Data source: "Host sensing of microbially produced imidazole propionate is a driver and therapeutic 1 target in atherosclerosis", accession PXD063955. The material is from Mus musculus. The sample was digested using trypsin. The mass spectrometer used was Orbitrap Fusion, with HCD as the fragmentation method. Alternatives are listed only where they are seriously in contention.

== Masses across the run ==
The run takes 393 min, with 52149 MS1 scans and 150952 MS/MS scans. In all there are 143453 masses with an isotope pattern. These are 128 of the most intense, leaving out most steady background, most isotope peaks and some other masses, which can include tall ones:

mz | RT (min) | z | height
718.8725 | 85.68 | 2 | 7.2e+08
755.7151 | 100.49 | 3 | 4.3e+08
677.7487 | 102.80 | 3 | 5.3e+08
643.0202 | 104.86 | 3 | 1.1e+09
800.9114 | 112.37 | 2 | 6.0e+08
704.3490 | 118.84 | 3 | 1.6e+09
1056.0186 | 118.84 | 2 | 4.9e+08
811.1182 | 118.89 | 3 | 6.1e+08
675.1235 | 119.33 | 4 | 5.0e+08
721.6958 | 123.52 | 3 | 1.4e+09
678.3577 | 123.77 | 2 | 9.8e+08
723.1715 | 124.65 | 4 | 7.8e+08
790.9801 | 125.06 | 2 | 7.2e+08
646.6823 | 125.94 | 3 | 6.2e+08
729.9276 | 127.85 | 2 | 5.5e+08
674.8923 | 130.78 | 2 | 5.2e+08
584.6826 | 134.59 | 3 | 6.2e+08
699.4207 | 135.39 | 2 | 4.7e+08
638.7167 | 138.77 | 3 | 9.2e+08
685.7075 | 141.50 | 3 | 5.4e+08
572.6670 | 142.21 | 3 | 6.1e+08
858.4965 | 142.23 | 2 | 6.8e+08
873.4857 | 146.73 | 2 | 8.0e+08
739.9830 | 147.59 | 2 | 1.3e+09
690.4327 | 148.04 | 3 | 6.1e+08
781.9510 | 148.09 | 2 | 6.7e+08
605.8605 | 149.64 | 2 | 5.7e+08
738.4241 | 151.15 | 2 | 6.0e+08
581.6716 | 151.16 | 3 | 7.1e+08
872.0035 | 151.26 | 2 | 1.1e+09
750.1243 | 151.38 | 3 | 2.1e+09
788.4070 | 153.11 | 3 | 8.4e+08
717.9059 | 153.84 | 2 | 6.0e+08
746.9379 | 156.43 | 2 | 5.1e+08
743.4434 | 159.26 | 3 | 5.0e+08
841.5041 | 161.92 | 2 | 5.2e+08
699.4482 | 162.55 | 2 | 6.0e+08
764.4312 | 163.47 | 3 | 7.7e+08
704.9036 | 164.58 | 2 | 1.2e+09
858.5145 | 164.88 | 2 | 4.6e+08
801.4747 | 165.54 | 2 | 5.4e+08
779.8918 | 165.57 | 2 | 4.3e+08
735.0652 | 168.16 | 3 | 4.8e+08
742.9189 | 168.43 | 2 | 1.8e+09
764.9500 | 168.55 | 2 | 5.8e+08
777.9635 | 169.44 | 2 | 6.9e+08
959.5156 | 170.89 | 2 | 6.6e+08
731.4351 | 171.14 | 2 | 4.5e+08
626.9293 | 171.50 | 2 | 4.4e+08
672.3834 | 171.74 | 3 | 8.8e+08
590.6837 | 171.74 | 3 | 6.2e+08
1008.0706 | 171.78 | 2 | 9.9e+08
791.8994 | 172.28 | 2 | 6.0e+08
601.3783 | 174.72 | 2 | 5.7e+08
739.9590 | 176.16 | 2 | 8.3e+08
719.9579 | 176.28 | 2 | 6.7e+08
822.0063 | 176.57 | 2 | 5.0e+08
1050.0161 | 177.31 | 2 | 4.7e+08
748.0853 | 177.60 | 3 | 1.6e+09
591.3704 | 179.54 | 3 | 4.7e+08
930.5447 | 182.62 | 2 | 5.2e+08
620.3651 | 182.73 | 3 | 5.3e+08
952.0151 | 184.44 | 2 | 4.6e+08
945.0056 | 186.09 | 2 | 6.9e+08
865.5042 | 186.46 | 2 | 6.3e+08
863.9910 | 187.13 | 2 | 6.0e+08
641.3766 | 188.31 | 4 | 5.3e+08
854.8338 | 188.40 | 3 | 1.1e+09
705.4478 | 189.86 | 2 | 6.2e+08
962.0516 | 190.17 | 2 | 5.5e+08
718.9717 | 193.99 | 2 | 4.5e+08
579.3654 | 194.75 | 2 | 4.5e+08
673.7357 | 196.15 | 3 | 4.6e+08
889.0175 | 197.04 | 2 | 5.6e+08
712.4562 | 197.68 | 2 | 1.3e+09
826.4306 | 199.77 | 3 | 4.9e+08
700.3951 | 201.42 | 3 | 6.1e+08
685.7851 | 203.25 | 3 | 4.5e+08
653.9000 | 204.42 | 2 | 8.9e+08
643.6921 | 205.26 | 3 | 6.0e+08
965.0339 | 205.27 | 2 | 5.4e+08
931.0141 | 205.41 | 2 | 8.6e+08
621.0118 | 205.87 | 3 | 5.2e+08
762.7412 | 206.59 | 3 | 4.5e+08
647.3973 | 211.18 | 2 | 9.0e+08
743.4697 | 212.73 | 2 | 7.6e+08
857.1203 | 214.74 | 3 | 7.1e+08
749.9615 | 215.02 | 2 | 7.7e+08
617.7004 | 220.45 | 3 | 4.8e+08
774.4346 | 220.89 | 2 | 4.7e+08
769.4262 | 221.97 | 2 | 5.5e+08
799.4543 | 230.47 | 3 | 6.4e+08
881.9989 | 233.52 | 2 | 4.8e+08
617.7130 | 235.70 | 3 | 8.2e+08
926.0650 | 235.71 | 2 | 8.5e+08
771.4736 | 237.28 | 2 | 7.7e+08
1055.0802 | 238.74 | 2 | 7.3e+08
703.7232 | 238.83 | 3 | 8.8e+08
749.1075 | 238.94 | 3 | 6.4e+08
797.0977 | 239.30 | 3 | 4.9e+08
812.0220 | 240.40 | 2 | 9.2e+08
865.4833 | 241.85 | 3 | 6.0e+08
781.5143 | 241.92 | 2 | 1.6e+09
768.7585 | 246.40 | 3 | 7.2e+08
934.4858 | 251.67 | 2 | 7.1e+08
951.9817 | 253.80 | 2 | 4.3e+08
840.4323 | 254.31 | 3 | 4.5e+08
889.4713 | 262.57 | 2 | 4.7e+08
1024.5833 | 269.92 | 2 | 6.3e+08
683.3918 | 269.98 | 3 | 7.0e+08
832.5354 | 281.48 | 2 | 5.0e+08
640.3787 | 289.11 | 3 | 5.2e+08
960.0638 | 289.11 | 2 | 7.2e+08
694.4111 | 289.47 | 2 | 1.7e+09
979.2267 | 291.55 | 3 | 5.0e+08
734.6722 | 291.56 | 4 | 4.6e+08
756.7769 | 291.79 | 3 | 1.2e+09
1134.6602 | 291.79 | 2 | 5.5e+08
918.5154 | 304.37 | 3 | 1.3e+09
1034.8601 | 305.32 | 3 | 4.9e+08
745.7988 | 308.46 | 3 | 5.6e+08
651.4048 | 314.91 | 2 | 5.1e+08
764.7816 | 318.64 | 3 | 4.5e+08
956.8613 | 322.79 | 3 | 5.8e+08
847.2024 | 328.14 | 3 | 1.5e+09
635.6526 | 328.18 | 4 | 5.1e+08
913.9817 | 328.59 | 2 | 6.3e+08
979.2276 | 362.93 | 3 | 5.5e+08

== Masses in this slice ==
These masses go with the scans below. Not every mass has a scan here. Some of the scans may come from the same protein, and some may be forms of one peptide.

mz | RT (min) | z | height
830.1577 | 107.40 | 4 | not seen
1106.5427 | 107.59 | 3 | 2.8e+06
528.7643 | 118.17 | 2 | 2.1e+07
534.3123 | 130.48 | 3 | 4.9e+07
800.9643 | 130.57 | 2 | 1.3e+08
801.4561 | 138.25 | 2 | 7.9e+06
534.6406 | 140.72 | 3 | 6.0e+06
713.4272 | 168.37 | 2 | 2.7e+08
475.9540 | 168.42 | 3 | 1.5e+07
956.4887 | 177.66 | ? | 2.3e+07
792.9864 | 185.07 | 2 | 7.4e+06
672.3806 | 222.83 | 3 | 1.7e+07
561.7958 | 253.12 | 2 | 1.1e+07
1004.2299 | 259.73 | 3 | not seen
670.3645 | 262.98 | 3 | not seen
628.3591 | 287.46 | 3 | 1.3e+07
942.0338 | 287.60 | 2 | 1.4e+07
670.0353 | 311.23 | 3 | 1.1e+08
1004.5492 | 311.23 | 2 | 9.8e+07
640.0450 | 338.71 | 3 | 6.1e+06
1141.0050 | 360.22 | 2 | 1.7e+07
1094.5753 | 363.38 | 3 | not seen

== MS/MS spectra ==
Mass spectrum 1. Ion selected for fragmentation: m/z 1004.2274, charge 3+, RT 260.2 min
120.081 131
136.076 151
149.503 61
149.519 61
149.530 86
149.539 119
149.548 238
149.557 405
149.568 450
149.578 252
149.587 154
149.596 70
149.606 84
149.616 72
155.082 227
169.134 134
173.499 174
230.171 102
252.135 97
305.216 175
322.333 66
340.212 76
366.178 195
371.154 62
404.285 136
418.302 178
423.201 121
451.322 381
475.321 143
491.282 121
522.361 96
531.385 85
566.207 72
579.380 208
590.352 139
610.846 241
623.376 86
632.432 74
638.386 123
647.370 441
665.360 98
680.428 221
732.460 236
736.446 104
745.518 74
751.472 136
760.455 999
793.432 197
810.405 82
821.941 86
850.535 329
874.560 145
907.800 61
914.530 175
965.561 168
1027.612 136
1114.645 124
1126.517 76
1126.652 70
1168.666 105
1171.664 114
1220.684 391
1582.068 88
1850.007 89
Top candidate: (+304.21)-GEVGLPGLSGPVGPPGNPGTN(+0.98)GLTGAK(+304.21) as its M+1 isotope - 90%
Marked peaks: 451.322 = y1, 522.361 = y2, 579.380 = y3, 680.428 = y4, 850.535 = y6, 965.561 = y7, 1220.684 = y10, 610.846 = y10++, 793.432 = y14++, 821.941 = y15++, 491.282 = b2, 590.352 = b3, 647.370 = b4, 760.455 = b5, 914.530 = b7, 1027.612 = b8, 1114.645 = b9, 1171.664 = b10, 732.460 = a5, 155.082 = int(PG), 252.135 = int(GPP), 366.178 = int(PPGN), 371.154 = int(PGTN(+0.98)), 423.201 = int(PGNPG), 305.216 = tag ion

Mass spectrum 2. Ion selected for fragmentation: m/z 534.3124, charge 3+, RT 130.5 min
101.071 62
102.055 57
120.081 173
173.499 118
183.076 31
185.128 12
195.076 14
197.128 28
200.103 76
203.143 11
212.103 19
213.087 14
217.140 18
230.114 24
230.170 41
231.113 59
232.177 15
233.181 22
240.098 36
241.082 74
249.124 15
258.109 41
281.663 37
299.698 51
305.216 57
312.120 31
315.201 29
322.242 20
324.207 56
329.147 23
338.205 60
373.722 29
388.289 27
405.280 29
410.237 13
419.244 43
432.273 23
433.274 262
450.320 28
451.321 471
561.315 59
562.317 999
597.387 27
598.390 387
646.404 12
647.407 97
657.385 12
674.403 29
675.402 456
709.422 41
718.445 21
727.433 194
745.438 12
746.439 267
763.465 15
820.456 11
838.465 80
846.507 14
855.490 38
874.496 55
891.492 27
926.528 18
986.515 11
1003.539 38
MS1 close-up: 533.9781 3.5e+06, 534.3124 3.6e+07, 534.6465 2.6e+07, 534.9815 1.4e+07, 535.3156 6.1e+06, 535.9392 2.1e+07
Top candidate: (+304.21)-QEIAQEFK(+304.21) - 99%
Marked peaks: 451.321 = y1, 598.390 = y2, 299.698 = y2++, 727.433 = y3, 855.490 = y4, 926.528 = y5, 433.274 = b1, 562.317 = b2, 675.402 = b3, 746.439 = b4, 874.496 = b5, 1003.539 = b6, 709.422 = y3-H2O, 838.465 = y4-NH3, 419.244 = y4-H2O++, 657.385 = b3-H2O, 986.515 = b6-NH3, 405.280 = a1, 647.407 = a3, 718.445 = a4, 846.507 = a5, 185.128 = int(IA), 200.103 = int(AQ), 230.114 = int(QE-CO), 240.098 = int(QE-H2O), 258.109 = int(QE), 329.147 = int(AQE), 101.071 = imm Q, 102.055 = imm E, 120.081 = imm F, 305.216 = tag ion

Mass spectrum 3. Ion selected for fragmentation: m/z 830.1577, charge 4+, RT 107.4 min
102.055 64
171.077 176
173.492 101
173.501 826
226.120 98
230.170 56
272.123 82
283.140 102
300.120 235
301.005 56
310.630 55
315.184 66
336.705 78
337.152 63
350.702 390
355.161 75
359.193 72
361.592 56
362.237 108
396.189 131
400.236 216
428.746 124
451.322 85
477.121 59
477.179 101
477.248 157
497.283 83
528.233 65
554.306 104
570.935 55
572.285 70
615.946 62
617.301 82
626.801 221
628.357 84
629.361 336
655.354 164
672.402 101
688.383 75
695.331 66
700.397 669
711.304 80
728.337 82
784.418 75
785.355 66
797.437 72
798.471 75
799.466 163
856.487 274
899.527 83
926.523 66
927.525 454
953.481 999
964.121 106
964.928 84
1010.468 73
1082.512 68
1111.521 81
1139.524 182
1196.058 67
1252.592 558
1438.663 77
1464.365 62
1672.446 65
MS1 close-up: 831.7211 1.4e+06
Top candidate: (+304.21)-GPP(+15.99)GAVGAP(+15.99)GPQGFQGPAGEP(+15.99)GEP(+15.99)GQTGPAGPR - 35%; or another sequence or form - 65%
Marked peaks: 400.236 = y4, 497.283 = y5, 554.306 = y6, 655.354 = y7, 953.481 = y10, 477.248 = y10++, 1252.592 = y13, 626.801 = y13++, 1438.663 = y15, 1196.058 = y25++, 362.237 = b1, 629.361 = b4, 700.397 = b5, 799.466 = b6, 856.487 = b7, 927.525 = b8, 672.402 = a5, 899.527 = a8, 171.077 = int(P(+15.99)G), 226.120 = int(PQ), 283.140 = int(GPQ), 300.120 = int(GEP(+15.99)), 355.161 = int(PAGE), 396.189 = int(P(+15.99)GPQ), 102.055 = imm E

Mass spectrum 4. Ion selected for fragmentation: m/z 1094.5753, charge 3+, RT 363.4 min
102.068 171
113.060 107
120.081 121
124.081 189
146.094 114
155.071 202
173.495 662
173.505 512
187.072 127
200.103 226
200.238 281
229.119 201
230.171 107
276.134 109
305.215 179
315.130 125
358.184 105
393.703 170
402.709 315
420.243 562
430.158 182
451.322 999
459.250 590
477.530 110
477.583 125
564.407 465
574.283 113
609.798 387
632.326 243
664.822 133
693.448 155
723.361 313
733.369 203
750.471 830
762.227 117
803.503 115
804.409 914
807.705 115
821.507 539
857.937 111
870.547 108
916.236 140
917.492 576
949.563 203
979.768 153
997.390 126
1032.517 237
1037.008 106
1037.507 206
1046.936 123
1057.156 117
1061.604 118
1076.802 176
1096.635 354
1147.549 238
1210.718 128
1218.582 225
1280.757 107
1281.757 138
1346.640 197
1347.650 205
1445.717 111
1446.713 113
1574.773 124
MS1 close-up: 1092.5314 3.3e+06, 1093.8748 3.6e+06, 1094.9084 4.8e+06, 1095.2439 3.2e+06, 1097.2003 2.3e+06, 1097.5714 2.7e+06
Top candidate: (+304.21)-DPDTAIDDAQVELDAQALFQAGELK(+304.21) - 99%
Marked peaks: 451.322 = y1, 564.407 = y2, 693.448 = y3, 750.471 = y4, 821.507 = y5, 949.563 = y6, 1096.635 = y7, 1280.757 = y9, 420.243 = b1, 632.326 = b3, 733.369 = b4, 804.409 = b5, 917.492 = b6, 1032.517 = b7, 1147.549 = b8, 1218.582 = b9, 1346.640 = b10, 1445.717 = b11, 803.503 = y5-H2O, 187.072 = int(DA), 200.103 = int(AQ), 229.119 = int(ID), 276.134 = int(FQ), 315.130 = int(DAQ), 430.158 = int(DDAQ), 120.081 = imm F, 305.215 = tag ion, 1281.757 = y9 iso1, 1347.650 = b10 iso1, 1446.713 = b11 iso1

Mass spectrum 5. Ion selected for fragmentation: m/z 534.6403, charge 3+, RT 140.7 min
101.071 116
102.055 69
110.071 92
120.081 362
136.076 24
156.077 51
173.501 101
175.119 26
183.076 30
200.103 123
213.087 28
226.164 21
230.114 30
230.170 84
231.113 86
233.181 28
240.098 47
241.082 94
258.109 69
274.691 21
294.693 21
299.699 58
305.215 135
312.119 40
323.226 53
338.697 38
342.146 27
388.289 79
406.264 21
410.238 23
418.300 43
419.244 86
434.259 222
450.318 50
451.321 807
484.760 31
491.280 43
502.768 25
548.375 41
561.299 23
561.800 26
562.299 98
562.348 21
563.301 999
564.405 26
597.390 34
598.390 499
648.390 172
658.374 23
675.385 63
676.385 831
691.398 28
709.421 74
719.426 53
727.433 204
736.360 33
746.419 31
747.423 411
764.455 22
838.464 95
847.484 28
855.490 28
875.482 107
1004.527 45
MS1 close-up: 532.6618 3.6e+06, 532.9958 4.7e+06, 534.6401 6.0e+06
Relative to scan 2, this peptide measures about 0.98 Da heavier. The peaks in common include scan 2's y1, y2, y2++, y3 and y4. Moved by the same mass: scan 2's b1 to 434.259, b2 to 563.301, b3 to 676.385, b4 to 747.423, b5 to 875.482.
Top candidate: (+304.21)-Q(+0.98)EIAQEFK(+304.21) - 99%
Marked peaks: 451.321 = y1, 226.164 = y1++, 598.390 = y2, 299.699 = y2++, 727.433 = y3, 855.490 = y4, 434.259 = b1, 563.301 = b2, 676.385 = b3, 747.423 = b4, 875.482 = b5, 1004.527 = b6, 709.421 = y3-H2O, 838.464 = y4-NH3, 419.244 = y4-H2O++, 658.374 = b3-H2O, 406.264 = a1, 648.390 = a3, 719.426 = a4, 847.484 = a5, 200.103 = int(AQ), 230.114 = int(QE-CO), 240.098 = int(QE-H2O), 258.109 = int(QE), 101.071 = imm Q, 102.055 = imm E, 120.081 = imm F, 305.215 = tag ion

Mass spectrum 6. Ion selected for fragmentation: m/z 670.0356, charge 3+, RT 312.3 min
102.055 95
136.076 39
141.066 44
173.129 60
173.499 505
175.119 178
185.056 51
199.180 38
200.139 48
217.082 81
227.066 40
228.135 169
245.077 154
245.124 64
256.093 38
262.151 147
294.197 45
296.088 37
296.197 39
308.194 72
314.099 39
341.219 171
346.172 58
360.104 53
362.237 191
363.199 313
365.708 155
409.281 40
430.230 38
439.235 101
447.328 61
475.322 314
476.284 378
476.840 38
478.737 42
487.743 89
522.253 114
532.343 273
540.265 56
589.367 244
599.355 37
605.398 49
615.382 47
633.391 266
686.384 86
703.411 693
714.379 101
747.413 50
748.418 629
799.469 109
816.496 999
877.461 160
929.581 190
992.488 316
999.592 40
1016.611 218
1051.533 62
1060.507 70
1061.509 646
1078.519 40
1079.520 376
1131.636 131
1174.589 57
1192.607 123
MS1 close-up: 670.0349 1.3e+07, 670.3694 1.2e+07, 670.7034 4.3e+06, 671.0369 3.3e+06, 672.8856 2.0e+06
Top candidate: (+304.21)-GLGTDEDSILNLLTSR - 99%
Marked peaks: 175.119 = y1, 262.151 = y2, 363.199 = y3, 476.284 = y4, 589.367 = y5, 703.411 = y6, 816.496 = y7, 929.581 = y8, 1016.611 = y9, 1131.636 = y10, 362.237 = b1, 475.322 = b2, 532.343 = b3, 633.391 = b4, 748.418 = b5, 877.461 = b6, 992.488 = b7, 1079.520 = b8, 1192.607 = b9, 245.124 = y2-NH3, 346.172 = y3-NH3, 686.384 = y6-NH3, 799.469 = y7-NH3, 999.592 = y9-NH3, 615.382 = b4-H2O, 1061.509 = b8-H2O, 1174.589 = b9-H2O, 447.328 = a2, 605.398 = a4, 200.139 = int(LN-CO), 217.082 = int(TD), 227.066 = int(DE-H2O), 228.135 = int(LN), 245.077 = int(DE), 341.219 = int(ILN), 360.104 = int(DED), 102.055 = imm E

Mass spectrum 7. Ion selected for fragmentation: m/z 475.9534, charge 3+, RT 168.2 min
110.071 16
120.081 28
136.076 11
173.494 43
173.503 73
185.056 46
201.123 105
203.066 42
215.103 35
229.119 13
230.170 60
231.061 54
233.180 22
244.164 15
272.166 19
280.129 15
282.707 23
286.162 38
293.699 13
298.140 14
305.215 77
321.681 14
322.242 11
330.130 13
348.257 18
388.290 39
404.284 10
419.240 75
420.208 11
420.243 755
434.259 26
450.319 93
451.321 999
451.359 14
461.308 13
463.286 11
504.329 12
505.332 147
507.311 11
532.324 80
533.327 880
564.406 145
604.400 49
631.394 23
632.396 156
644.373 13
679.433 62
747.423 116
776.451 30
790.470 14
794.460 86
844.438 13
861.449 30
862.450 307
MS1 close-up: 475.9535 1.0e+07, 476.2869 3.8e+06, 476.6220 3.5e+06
Top candidate: (+304.21)-DLVDDLK(+304.21) - 99%
Marked peaks: 451.321 = y1, 564.406 = y2, 282.707 = y2++, 679.433 = y3, 794.460 = y4, 420.243 = b1, 533.327 = b2, 632.396 = b3, 747.423 = b4, 862.450 = b5, 776.451 = y4-H2O, 844.438 = b5-H2O, 505.332 = a2, 604.400 = a3, 201.123 = int(DL-CO), 203.066 = int(DD-CO), 215.103 = int(VD), 229.119 = int(DL), 231.061 = int(DD), 330.130 = int(VDD), 305.215 = tag ion

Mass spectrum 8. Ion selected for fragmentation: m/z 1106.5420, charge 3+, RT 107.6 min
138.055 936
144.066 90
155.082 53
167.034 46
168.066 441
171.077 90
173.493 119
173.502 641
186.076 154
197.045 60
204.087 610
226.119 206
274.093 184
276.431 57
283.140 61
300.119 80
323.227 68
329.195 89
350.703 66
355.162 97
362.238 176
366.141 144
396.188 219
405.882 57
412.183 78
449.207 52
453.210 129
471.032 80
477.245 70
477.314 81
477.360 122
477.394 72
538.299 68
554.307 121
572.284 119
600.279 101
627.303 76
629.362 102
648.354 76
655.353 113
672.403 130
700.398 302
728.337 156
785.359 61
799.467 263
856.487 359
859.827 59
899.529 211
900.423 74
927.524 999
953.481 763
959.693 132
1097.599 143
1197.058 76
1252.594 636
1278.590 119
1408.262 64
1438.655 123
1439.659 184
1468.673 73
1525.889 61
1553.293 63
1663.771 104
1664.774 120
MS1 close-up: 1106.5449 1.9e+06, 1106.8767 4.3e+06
Top candidate: (+304.21)-GPP(+15.99)GAVGAP(+15.99)GPQGFQGPAGEP(+15.99)GEP(+15.99)GQTGPAGPR - 35%; or another sequence or form - 65%
Marked peaks: 329.195 = y3, 554.307 = y6, 655.353 = y7, 953.481 = y10, 477.245 = y10++, 1252.594 = y13, 1438.655 = y15, 1663.771 = y18, 362.238 = b1, 629.362 = b4, 700.398 = b5, 799.467 = b6, 856.487 = b7, 927.524 = b8, 1097.599 = b10, 672.403 = a5, 899.529 = a8, 226.119 = int(GPA), 283.140 = int(GPQ), 300.119 = int(GEP(+15.99)), 355.162 = int(PAGE), 396.188 = int(P(+15.99)GPQ), 453.210 = int(P(+15.99)GPQG), 600.279 = int(P(+15.99)GPQGF), 1439.659 = y15 iso1, 1664.774 = y18 iso1

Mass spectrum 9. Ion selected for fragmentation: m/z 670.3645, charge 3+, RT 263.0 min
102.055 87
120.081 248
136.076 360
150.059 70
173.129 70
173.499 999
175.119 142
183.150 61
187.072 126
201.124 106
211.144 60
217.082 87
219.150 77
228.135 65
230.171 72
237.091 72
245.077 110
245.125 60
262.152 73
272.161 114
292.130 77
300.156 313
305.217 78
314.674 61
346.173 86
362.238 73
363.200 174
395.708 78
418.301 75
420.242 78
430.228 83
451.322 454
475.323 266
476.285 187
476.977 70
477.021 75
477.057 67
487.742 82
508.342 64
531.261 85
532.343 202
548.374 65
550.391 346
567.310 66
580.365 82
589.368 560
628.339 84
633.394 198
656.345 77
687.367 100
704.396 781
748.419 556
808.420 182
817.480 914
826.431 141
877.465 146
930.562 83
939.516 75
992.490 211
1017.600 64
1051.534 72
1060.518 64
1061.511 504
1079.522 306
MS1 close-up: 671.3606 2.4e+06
Relative to scan 6, this peptide measures about 0.99 Da heavier. Recurring here: scan 6's b6, b7, b8, y1, y2, y3, y4 and y5. Moved by the same mass: that scan's y6 to 704.396, y7 to 817.480, y8 to 930.562, y9 to 1017.600.
Top candidate: (+304.21)-GLGTDEDSILN(+0.98)LLTSR - 99%
Marked peaks: 175.119 = y1, 262.152 = y2, 363.200 = y3, 476.285 = y4, 589.368 = y5, 704.396 = y6, 817.480 = y7, 930.562 = y8, 1017.600 = y9, 362.238 = b1, 475.323 = b2, 532.343 = b3, 633.394 = b4, 748.419 = b5, 877.465 = b6, 992.490 = b7, 1079.522 = b8, 245.125 = y2-NH3, 346.173 = y3-NH3, 687.367 = y6-NH3, 1061.511 = b8-H2O, 1051.534 = a8, 173.129 = int(SI-CO), 201.124 = int(SI), 217.082 = int(TD), 245.077 = int(DE), 272.161 = int(LGT), 102.055 = imm E, 305.217 = tag ion

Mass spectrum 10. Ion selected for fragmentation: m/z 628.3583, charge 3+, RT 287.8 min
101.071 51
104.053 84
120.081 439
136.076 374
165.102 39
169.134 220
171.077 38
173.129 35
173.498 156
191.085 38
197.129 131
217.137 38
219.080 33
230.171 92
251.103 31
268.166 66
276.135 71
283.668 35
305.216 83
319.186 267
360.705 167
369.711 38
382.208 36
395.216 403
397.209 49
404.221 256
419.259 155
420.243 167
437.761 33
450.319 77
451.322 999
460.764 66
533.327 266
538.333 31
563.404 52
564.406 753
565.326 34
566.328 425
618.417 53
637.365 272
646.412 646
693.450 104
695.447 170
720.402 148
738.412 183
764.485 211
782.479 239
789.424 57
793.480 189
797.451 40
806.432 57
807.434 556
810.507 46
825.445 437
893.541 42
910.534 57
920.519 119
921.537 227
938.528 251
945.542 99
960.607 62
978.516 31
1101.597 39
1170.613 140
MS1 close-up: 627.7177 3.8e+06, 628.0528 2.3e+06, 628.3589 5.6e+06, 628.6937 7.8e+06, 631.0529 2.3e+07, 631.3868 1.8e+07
Top candidate: (+304.21)-NFATSLYSMIK(+304.21) - 99%
Marked peaks: 451.322 = y1, 564.406 = y2, 695.447 = y3, 782.479 = y4, 945.542 = y5, 419.259 = b1, 566.328 = b2, 637.365 = b3, 738.412 = b4, 825.445 = b5, 938.528 = b6, 1101.597 = b7, 720.402 = b4-H2O, 807.434 = b5-H2O, 920.519 = b6-H2O, 1170.613 = b8-H2O, 538.333 = a2, 797.451 = a5, 910.534 = a6, 191.085 = int(SM-CO), 219.080 = int(SM), 251.103 = int(YS), 104.053 = imm M, 120.081 = imm F, 136.076 = imm Y, 305.216 = tag ion
Another precursor seems to contribute: (+304.21)-DLLFQPVAELK(+304.21) (3+, m/z 627.72): 533.327 = b2, 646.412 = b3, 693.450 = y3, 764.485 = y4, 793.480 = b4, 921.537 = b5, 960.607 = y6

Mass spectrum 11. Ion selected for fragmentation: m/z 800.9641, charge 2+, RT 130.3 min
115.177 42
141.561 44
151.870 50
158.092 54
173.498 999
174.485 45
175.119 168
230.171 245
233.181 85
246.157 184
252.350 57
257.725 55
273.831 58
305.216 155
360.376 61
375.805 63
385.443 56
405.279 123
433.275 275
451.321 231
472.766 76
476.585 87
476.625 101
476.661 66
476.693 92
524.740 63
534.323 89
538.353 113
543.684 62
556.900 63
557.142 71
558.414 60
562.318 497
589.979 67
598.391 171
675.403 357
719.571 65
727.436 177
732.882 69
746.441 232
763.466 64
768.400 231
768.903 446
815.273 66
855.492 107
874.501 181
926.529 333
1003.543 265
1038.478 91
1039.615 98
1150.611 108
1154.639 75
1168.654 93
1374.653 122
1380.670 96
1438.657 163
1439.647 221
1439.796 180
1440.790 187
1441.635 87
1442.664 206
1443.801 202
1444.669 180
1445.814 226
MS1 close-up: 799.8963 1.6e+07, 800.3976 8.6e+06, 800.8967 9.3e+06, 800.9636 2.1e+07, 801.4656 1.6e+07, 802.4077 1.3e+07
The same neutral mass as scan 2, in a different charge state and at about the same time. The peaks in common include scan 2's b4, b5, b6, y1, y2, y3, y4 and y5.
Top candidate: (+304.21)-QEIAQEFK(+304.21) - 99%
Marked peaks: 451.321 = y1, 598.391 = y2, 727.436 = y3, 855.492 = y4, 926.529 = y5, 1039.615 = y6, 1168.654 = y7, 433.275 = b1, 562.318 = b2, 675.403 = b3, 746.441 = b4, 874.501 = b5, 1003.543 = b6, 1150.611 = b7, 405.279 = a1, 534.323 = a2, 305.216 = tag ion

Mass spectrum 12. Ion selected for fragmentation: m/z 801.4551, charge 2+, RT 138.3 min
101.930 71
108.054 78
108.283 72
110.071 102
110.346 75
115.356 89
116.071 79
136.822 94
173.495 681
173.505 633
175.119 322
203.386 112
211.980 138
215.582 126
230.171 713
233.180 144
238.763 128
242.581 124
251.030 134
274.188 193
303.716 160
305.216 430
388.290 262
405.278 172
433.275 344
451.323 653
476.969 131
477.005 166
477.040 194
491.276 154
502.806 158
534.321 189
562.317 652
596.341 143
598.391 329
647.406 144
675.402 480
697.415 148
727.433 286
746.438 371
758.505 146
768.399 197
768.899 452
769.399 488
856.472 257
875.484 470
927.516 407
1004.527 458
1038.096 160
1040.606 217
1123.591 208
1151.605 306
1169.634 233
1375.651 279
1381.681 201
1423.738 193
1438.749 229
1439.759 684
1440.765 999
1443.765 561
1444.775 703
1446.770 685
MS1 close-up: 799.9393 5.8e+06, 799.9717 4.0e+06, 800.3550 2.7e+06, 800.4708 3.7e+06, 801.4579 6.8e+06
The same neutral mass as scan 5, at another charge, but 2 min earlier. A modification may sit on another residue here, which would move the fragments between the two sites. Recurring here: that scan's b5, b6, y1, y2 and y3.
Top candidate: (+304.21)-QEIAQ(+0.98)EFK(+304.21) - 99%
Marked peaks: 451.323 = y1, 598.391 = y2, 727.433 = y3, 856.472 = y4, 927.516 = y5, 1040.606 = y6, 1169.634 = y7, 433.275 = b1, 562.317 = b2, 675.402 = b3, 746.438 = b4, 875.484 = b5, 1004.527 = b6, 1151.605 = b7, 405.278 = a1, 534.321 = a2, 647.406 = a3, 305.216 = tag ion

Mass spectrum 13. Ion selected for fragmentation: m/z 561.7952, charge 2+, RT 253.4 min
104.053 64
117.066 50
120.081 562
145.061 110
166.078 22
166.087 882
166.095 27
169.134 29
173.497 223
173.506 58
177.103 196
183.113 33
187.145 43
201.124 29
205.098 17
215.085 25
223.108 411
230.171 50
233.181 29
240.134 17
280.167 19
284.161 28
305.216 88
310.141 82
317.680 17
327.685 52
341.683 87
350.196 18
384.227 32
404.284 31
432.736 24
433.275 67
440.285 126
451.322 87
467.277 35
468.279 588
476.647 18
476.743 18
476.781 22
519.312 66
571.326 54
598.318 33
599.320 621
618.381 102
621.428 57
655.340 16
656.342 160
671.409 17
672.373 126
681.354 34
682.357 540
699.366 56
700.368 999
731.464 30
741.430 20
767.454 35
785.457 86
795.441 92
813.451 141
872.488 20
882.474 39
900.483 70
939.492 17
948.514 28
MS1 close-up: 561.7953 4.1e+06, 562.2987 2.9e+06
Top candidate: (+304.21)-YMTISGF - 99%
Marked peaks: 166.087 = y1, 223.108 = y2, 310.141 = y3, 468.279 = b1, 599.320 = b2, 700.368 = b3, 813.451 = b4, 900.483 = b5, 205.098 = y2-H2O, 682.357 = b3-H2O, 795.441 = b4-H2O, 882.474 = b5-H2O, 939.492 = b6-H2O, 440.285 = a1, 571.326 = a2, 672.373 = a3, 785.457 = a4, 872.488 = a5, 117.066 = int(SG-CO), 145.061 = int(SG), 183.113 = int(IS-H2O), 201.124 = int(IS), 104.053 = imm M, 120.081 = imm F, 305.216 = tag ion

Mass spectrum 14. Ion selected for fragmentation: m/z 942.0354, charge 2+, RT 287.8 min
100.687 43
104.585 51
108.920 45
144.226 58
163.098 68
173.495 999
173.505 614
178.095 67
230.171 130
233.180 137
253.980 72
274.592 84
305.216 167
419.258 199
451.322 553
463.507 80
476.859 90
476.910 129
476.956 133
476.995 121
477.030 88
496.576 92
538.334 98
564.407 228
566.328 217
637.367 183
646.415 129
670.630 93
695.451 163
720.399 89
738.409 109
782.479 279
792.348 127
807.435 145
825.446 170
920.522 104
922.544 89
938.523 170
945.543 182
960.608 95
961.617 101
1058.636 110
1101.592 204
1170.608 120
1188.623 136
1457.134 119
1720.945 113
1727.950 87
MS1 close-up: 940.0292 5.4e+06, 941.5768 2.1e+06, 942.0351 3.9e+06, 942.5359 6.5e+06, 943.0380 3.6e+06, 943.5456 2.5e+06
Same neutral mass as scan 10, in a different charge state and at about the same time. Shared peaks include that scan's b5, b6, b7, y1, y2, y3, y4 and y5.
Top candidate: (+304.21)-NFATSLYSMIK(+304.21) - 99%
Marked peaks: 451.322 = y1, 564.407 = y2, 695.451 = y3, 782.479 = y4, 945.543 = y5, 1058.636 = y6, 419.258 = b1, 566.328 = b2, 637.367 = b3, 738.409 = b4, 825.446 = b5, 938.523 = b6, 1101.592 = b7, 1188.623 = b8, 720.399 = b4-H2O, 807.435 = b5-H2O, 920.522 = b6-H2O, 1170.608 = b8-H2O, 538.334 = a2, 305.216 = tag ion

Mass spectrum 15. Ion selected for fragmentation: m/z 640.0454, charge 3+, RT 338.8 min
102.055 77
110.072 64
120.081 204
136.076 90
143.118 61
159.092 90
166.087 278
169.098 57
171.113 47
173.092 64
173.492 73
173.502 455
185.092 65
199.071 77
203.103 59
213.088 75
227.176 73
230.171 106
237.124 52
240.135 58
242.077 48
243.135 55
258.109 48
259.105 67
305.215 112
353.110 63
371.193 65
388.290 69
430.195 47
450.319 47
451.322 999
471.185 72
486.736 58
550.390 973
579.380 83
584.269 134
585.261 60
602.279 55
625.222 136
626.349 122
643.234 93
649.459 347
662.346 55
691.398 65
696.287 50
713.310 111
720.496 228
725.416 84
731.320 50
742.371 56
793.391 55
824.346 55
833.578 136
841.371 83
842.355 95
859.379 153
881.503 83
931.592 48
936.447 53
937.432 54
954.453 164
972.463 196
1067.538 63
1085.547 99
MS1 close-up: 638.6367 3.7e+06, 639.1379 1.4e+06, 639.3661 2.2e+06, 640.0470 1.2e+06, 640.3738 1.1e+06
Top candidate: ETSGNLEQLLLAVVK(+304.21) - 99%
Marked peaks: 451.322 = y1, 550.390 = y2, 649.459 = y3, 720.496 = y4, 833.578 = y5, 602.279 = b6, 731.320 = b7, 859.379 = b8, 972.463 = b9, 1085.547 = b10, 213.088 = b2-H2O, 471.185 = b5-H2O, 584.269 = b6-H2O, 713.310 = b7-H2O, 841.371 = b8-H2O, 842.355 = b8-NH3, 954.453 = b9-H2O, 1067.538 = b10-H2O, 102.055 = a1, 203.103 = a2, 143.118 = int(AV-CO), 171.113 = int(AV), 227.176 = int(LL), 243.135 = int(LE), 258.109 = int(EQ), 259.105 = int(SGN), 371.193 = int(LEQ), 305.215 = tag ion

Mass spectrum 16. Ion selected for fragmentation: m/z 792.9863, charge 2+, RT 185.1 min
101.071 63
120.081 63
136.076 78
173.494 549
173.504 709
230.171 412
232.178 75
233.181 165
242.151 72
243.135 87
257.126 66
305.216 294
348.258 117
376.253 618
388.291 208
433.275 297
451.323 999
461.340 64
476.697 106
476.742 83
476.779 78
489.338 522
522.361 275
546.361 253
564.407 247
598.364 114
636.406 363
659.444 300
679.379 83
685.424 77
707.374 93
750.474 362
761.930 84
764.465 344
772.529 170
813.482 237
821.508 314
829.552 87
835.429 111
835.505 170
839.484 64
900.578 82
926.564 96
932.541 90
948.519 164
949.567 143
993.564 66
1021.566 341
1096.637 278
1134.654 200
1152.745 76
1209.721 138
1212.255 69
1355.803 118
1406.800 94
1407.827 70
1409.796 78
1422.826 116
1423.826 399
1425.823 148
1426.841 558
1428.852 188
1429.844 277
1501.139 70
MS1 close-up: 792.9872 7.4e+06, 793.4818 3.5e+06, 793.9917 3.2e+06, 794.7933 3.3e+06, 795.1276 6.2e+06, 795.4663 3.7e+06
Against scan 4, this peptide measures about 1696.75 Da lighter. Recurring here: that scan's y1, y2, y4, y5, y6 and y7.
Top candidate: (+304.21)-ALFQAGELK(+304.21) - 99%
Marked peaks: 451.323 = y1, 564.407 = y2, 750.474 = y4, 821.508 = y5, 949.567 = y6, 1096.637 = y7, 1209.721 = y8, 376.253 = b1, 489.338 = b2, 636.406 = b3, 764.465 = b4, 835.505 = b5, 1021.566 = b7, 1134.654 = b8, 932.541 = y6-NH3, 348.258 = a1, 461.340 = a2, 243.135 = int(EL), 257.126 = int(QAG), 101.071 = imm Q, 120.081 = imm F, 305.216 = tag ion

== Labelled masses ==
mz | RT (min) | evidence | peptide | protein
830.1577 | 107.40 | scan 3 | (+304.21)-GPP(+15.99)GAVGAP(+15.99)GPQGFQGPAGEP(+15.99)GEP(+15.99)GQTGPAGPR (only a guess) | Col1a2, if the peptide is right
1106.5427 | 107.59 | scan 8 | (+304.21)-GPP(+15.99)GAVGAP(+15.99)GPQGFQGPAGEP(+15.99)GEP(+15.99)GQTGPAGPR (only a guess) | Col1a2, if the peptide is right
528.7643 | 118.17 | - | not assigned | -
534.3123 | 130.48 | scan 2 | (+304.21)-QEIAQEFK(+304.21) | Anxa5
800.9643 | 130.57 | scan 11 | (+304.21)-QEIAQEFK(+304.21) | Anxa5
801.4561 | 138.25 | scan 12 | (+304.21)-QEIAQ(+0.98)EFK(+304.21) | Anxa5
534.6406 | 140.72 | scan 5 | (+304.21)-Q(+0.98)EIAQEFK(+304.21) | Anxa5
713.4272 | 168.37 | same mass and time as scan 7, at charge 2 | (+304.21)-DLVDDLK(+304.21) | Anxa5
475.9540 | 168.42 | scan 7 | (+304.21)-DLVDDLK(+304.21) | Anxa5
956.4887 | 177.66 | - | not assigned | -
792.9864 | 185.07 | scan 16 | (+304.21)-ALFQAGELK(+304.21) | Anxa5
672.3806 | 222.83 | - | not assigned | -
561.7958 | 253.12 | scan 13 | (+304.21)-YMTISGF | Anxa5
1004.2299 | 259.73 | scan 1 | (+304.21)-GEVGLPGLSGPVGPPGNPGTN(+0.98)GLTGAK(+304.21) as its M+1 isotope | Col1a2
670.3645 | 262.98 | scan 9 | (+304.21)-GLGTDEDSILN(+0.98)LLTSR | Anxa5
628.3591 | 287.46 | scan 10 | (+304.21)-NFATSLYSMIK(+304.21) | Anxa5
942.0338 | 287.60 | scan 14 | (+304.21)-NFATSLYSMIK(+304.21) | Anxa5
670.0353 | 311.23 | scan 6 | (+304.21)-GLGTDEDSILNLLTSR | Anxa5
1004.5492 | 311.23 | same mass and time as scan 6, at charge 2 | (+304.21)-GLGTDEDSILNLLTSR | Anxa5
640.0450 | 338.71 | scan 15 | ETSGNLEQLLLAVVK(+304.21) | Anxa5
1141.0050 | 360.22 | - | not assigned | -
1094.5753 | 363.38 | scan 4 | (+304.21)-DPDTAIDDAQVELDAQALFQAGELK(+304.21) | Anxa5

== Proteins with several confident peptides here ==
- Scans 2, 4, 5, 6, 7, 9, 10, 11, 12, 13, 14, 15 and 16: 8 peptides of Annexin A5 (Anxa5, P48036). These scans cover residues 28-43, 49-56, 62-68, 160-184, 211-217, 226-240 and 289-299 of its 319 residues.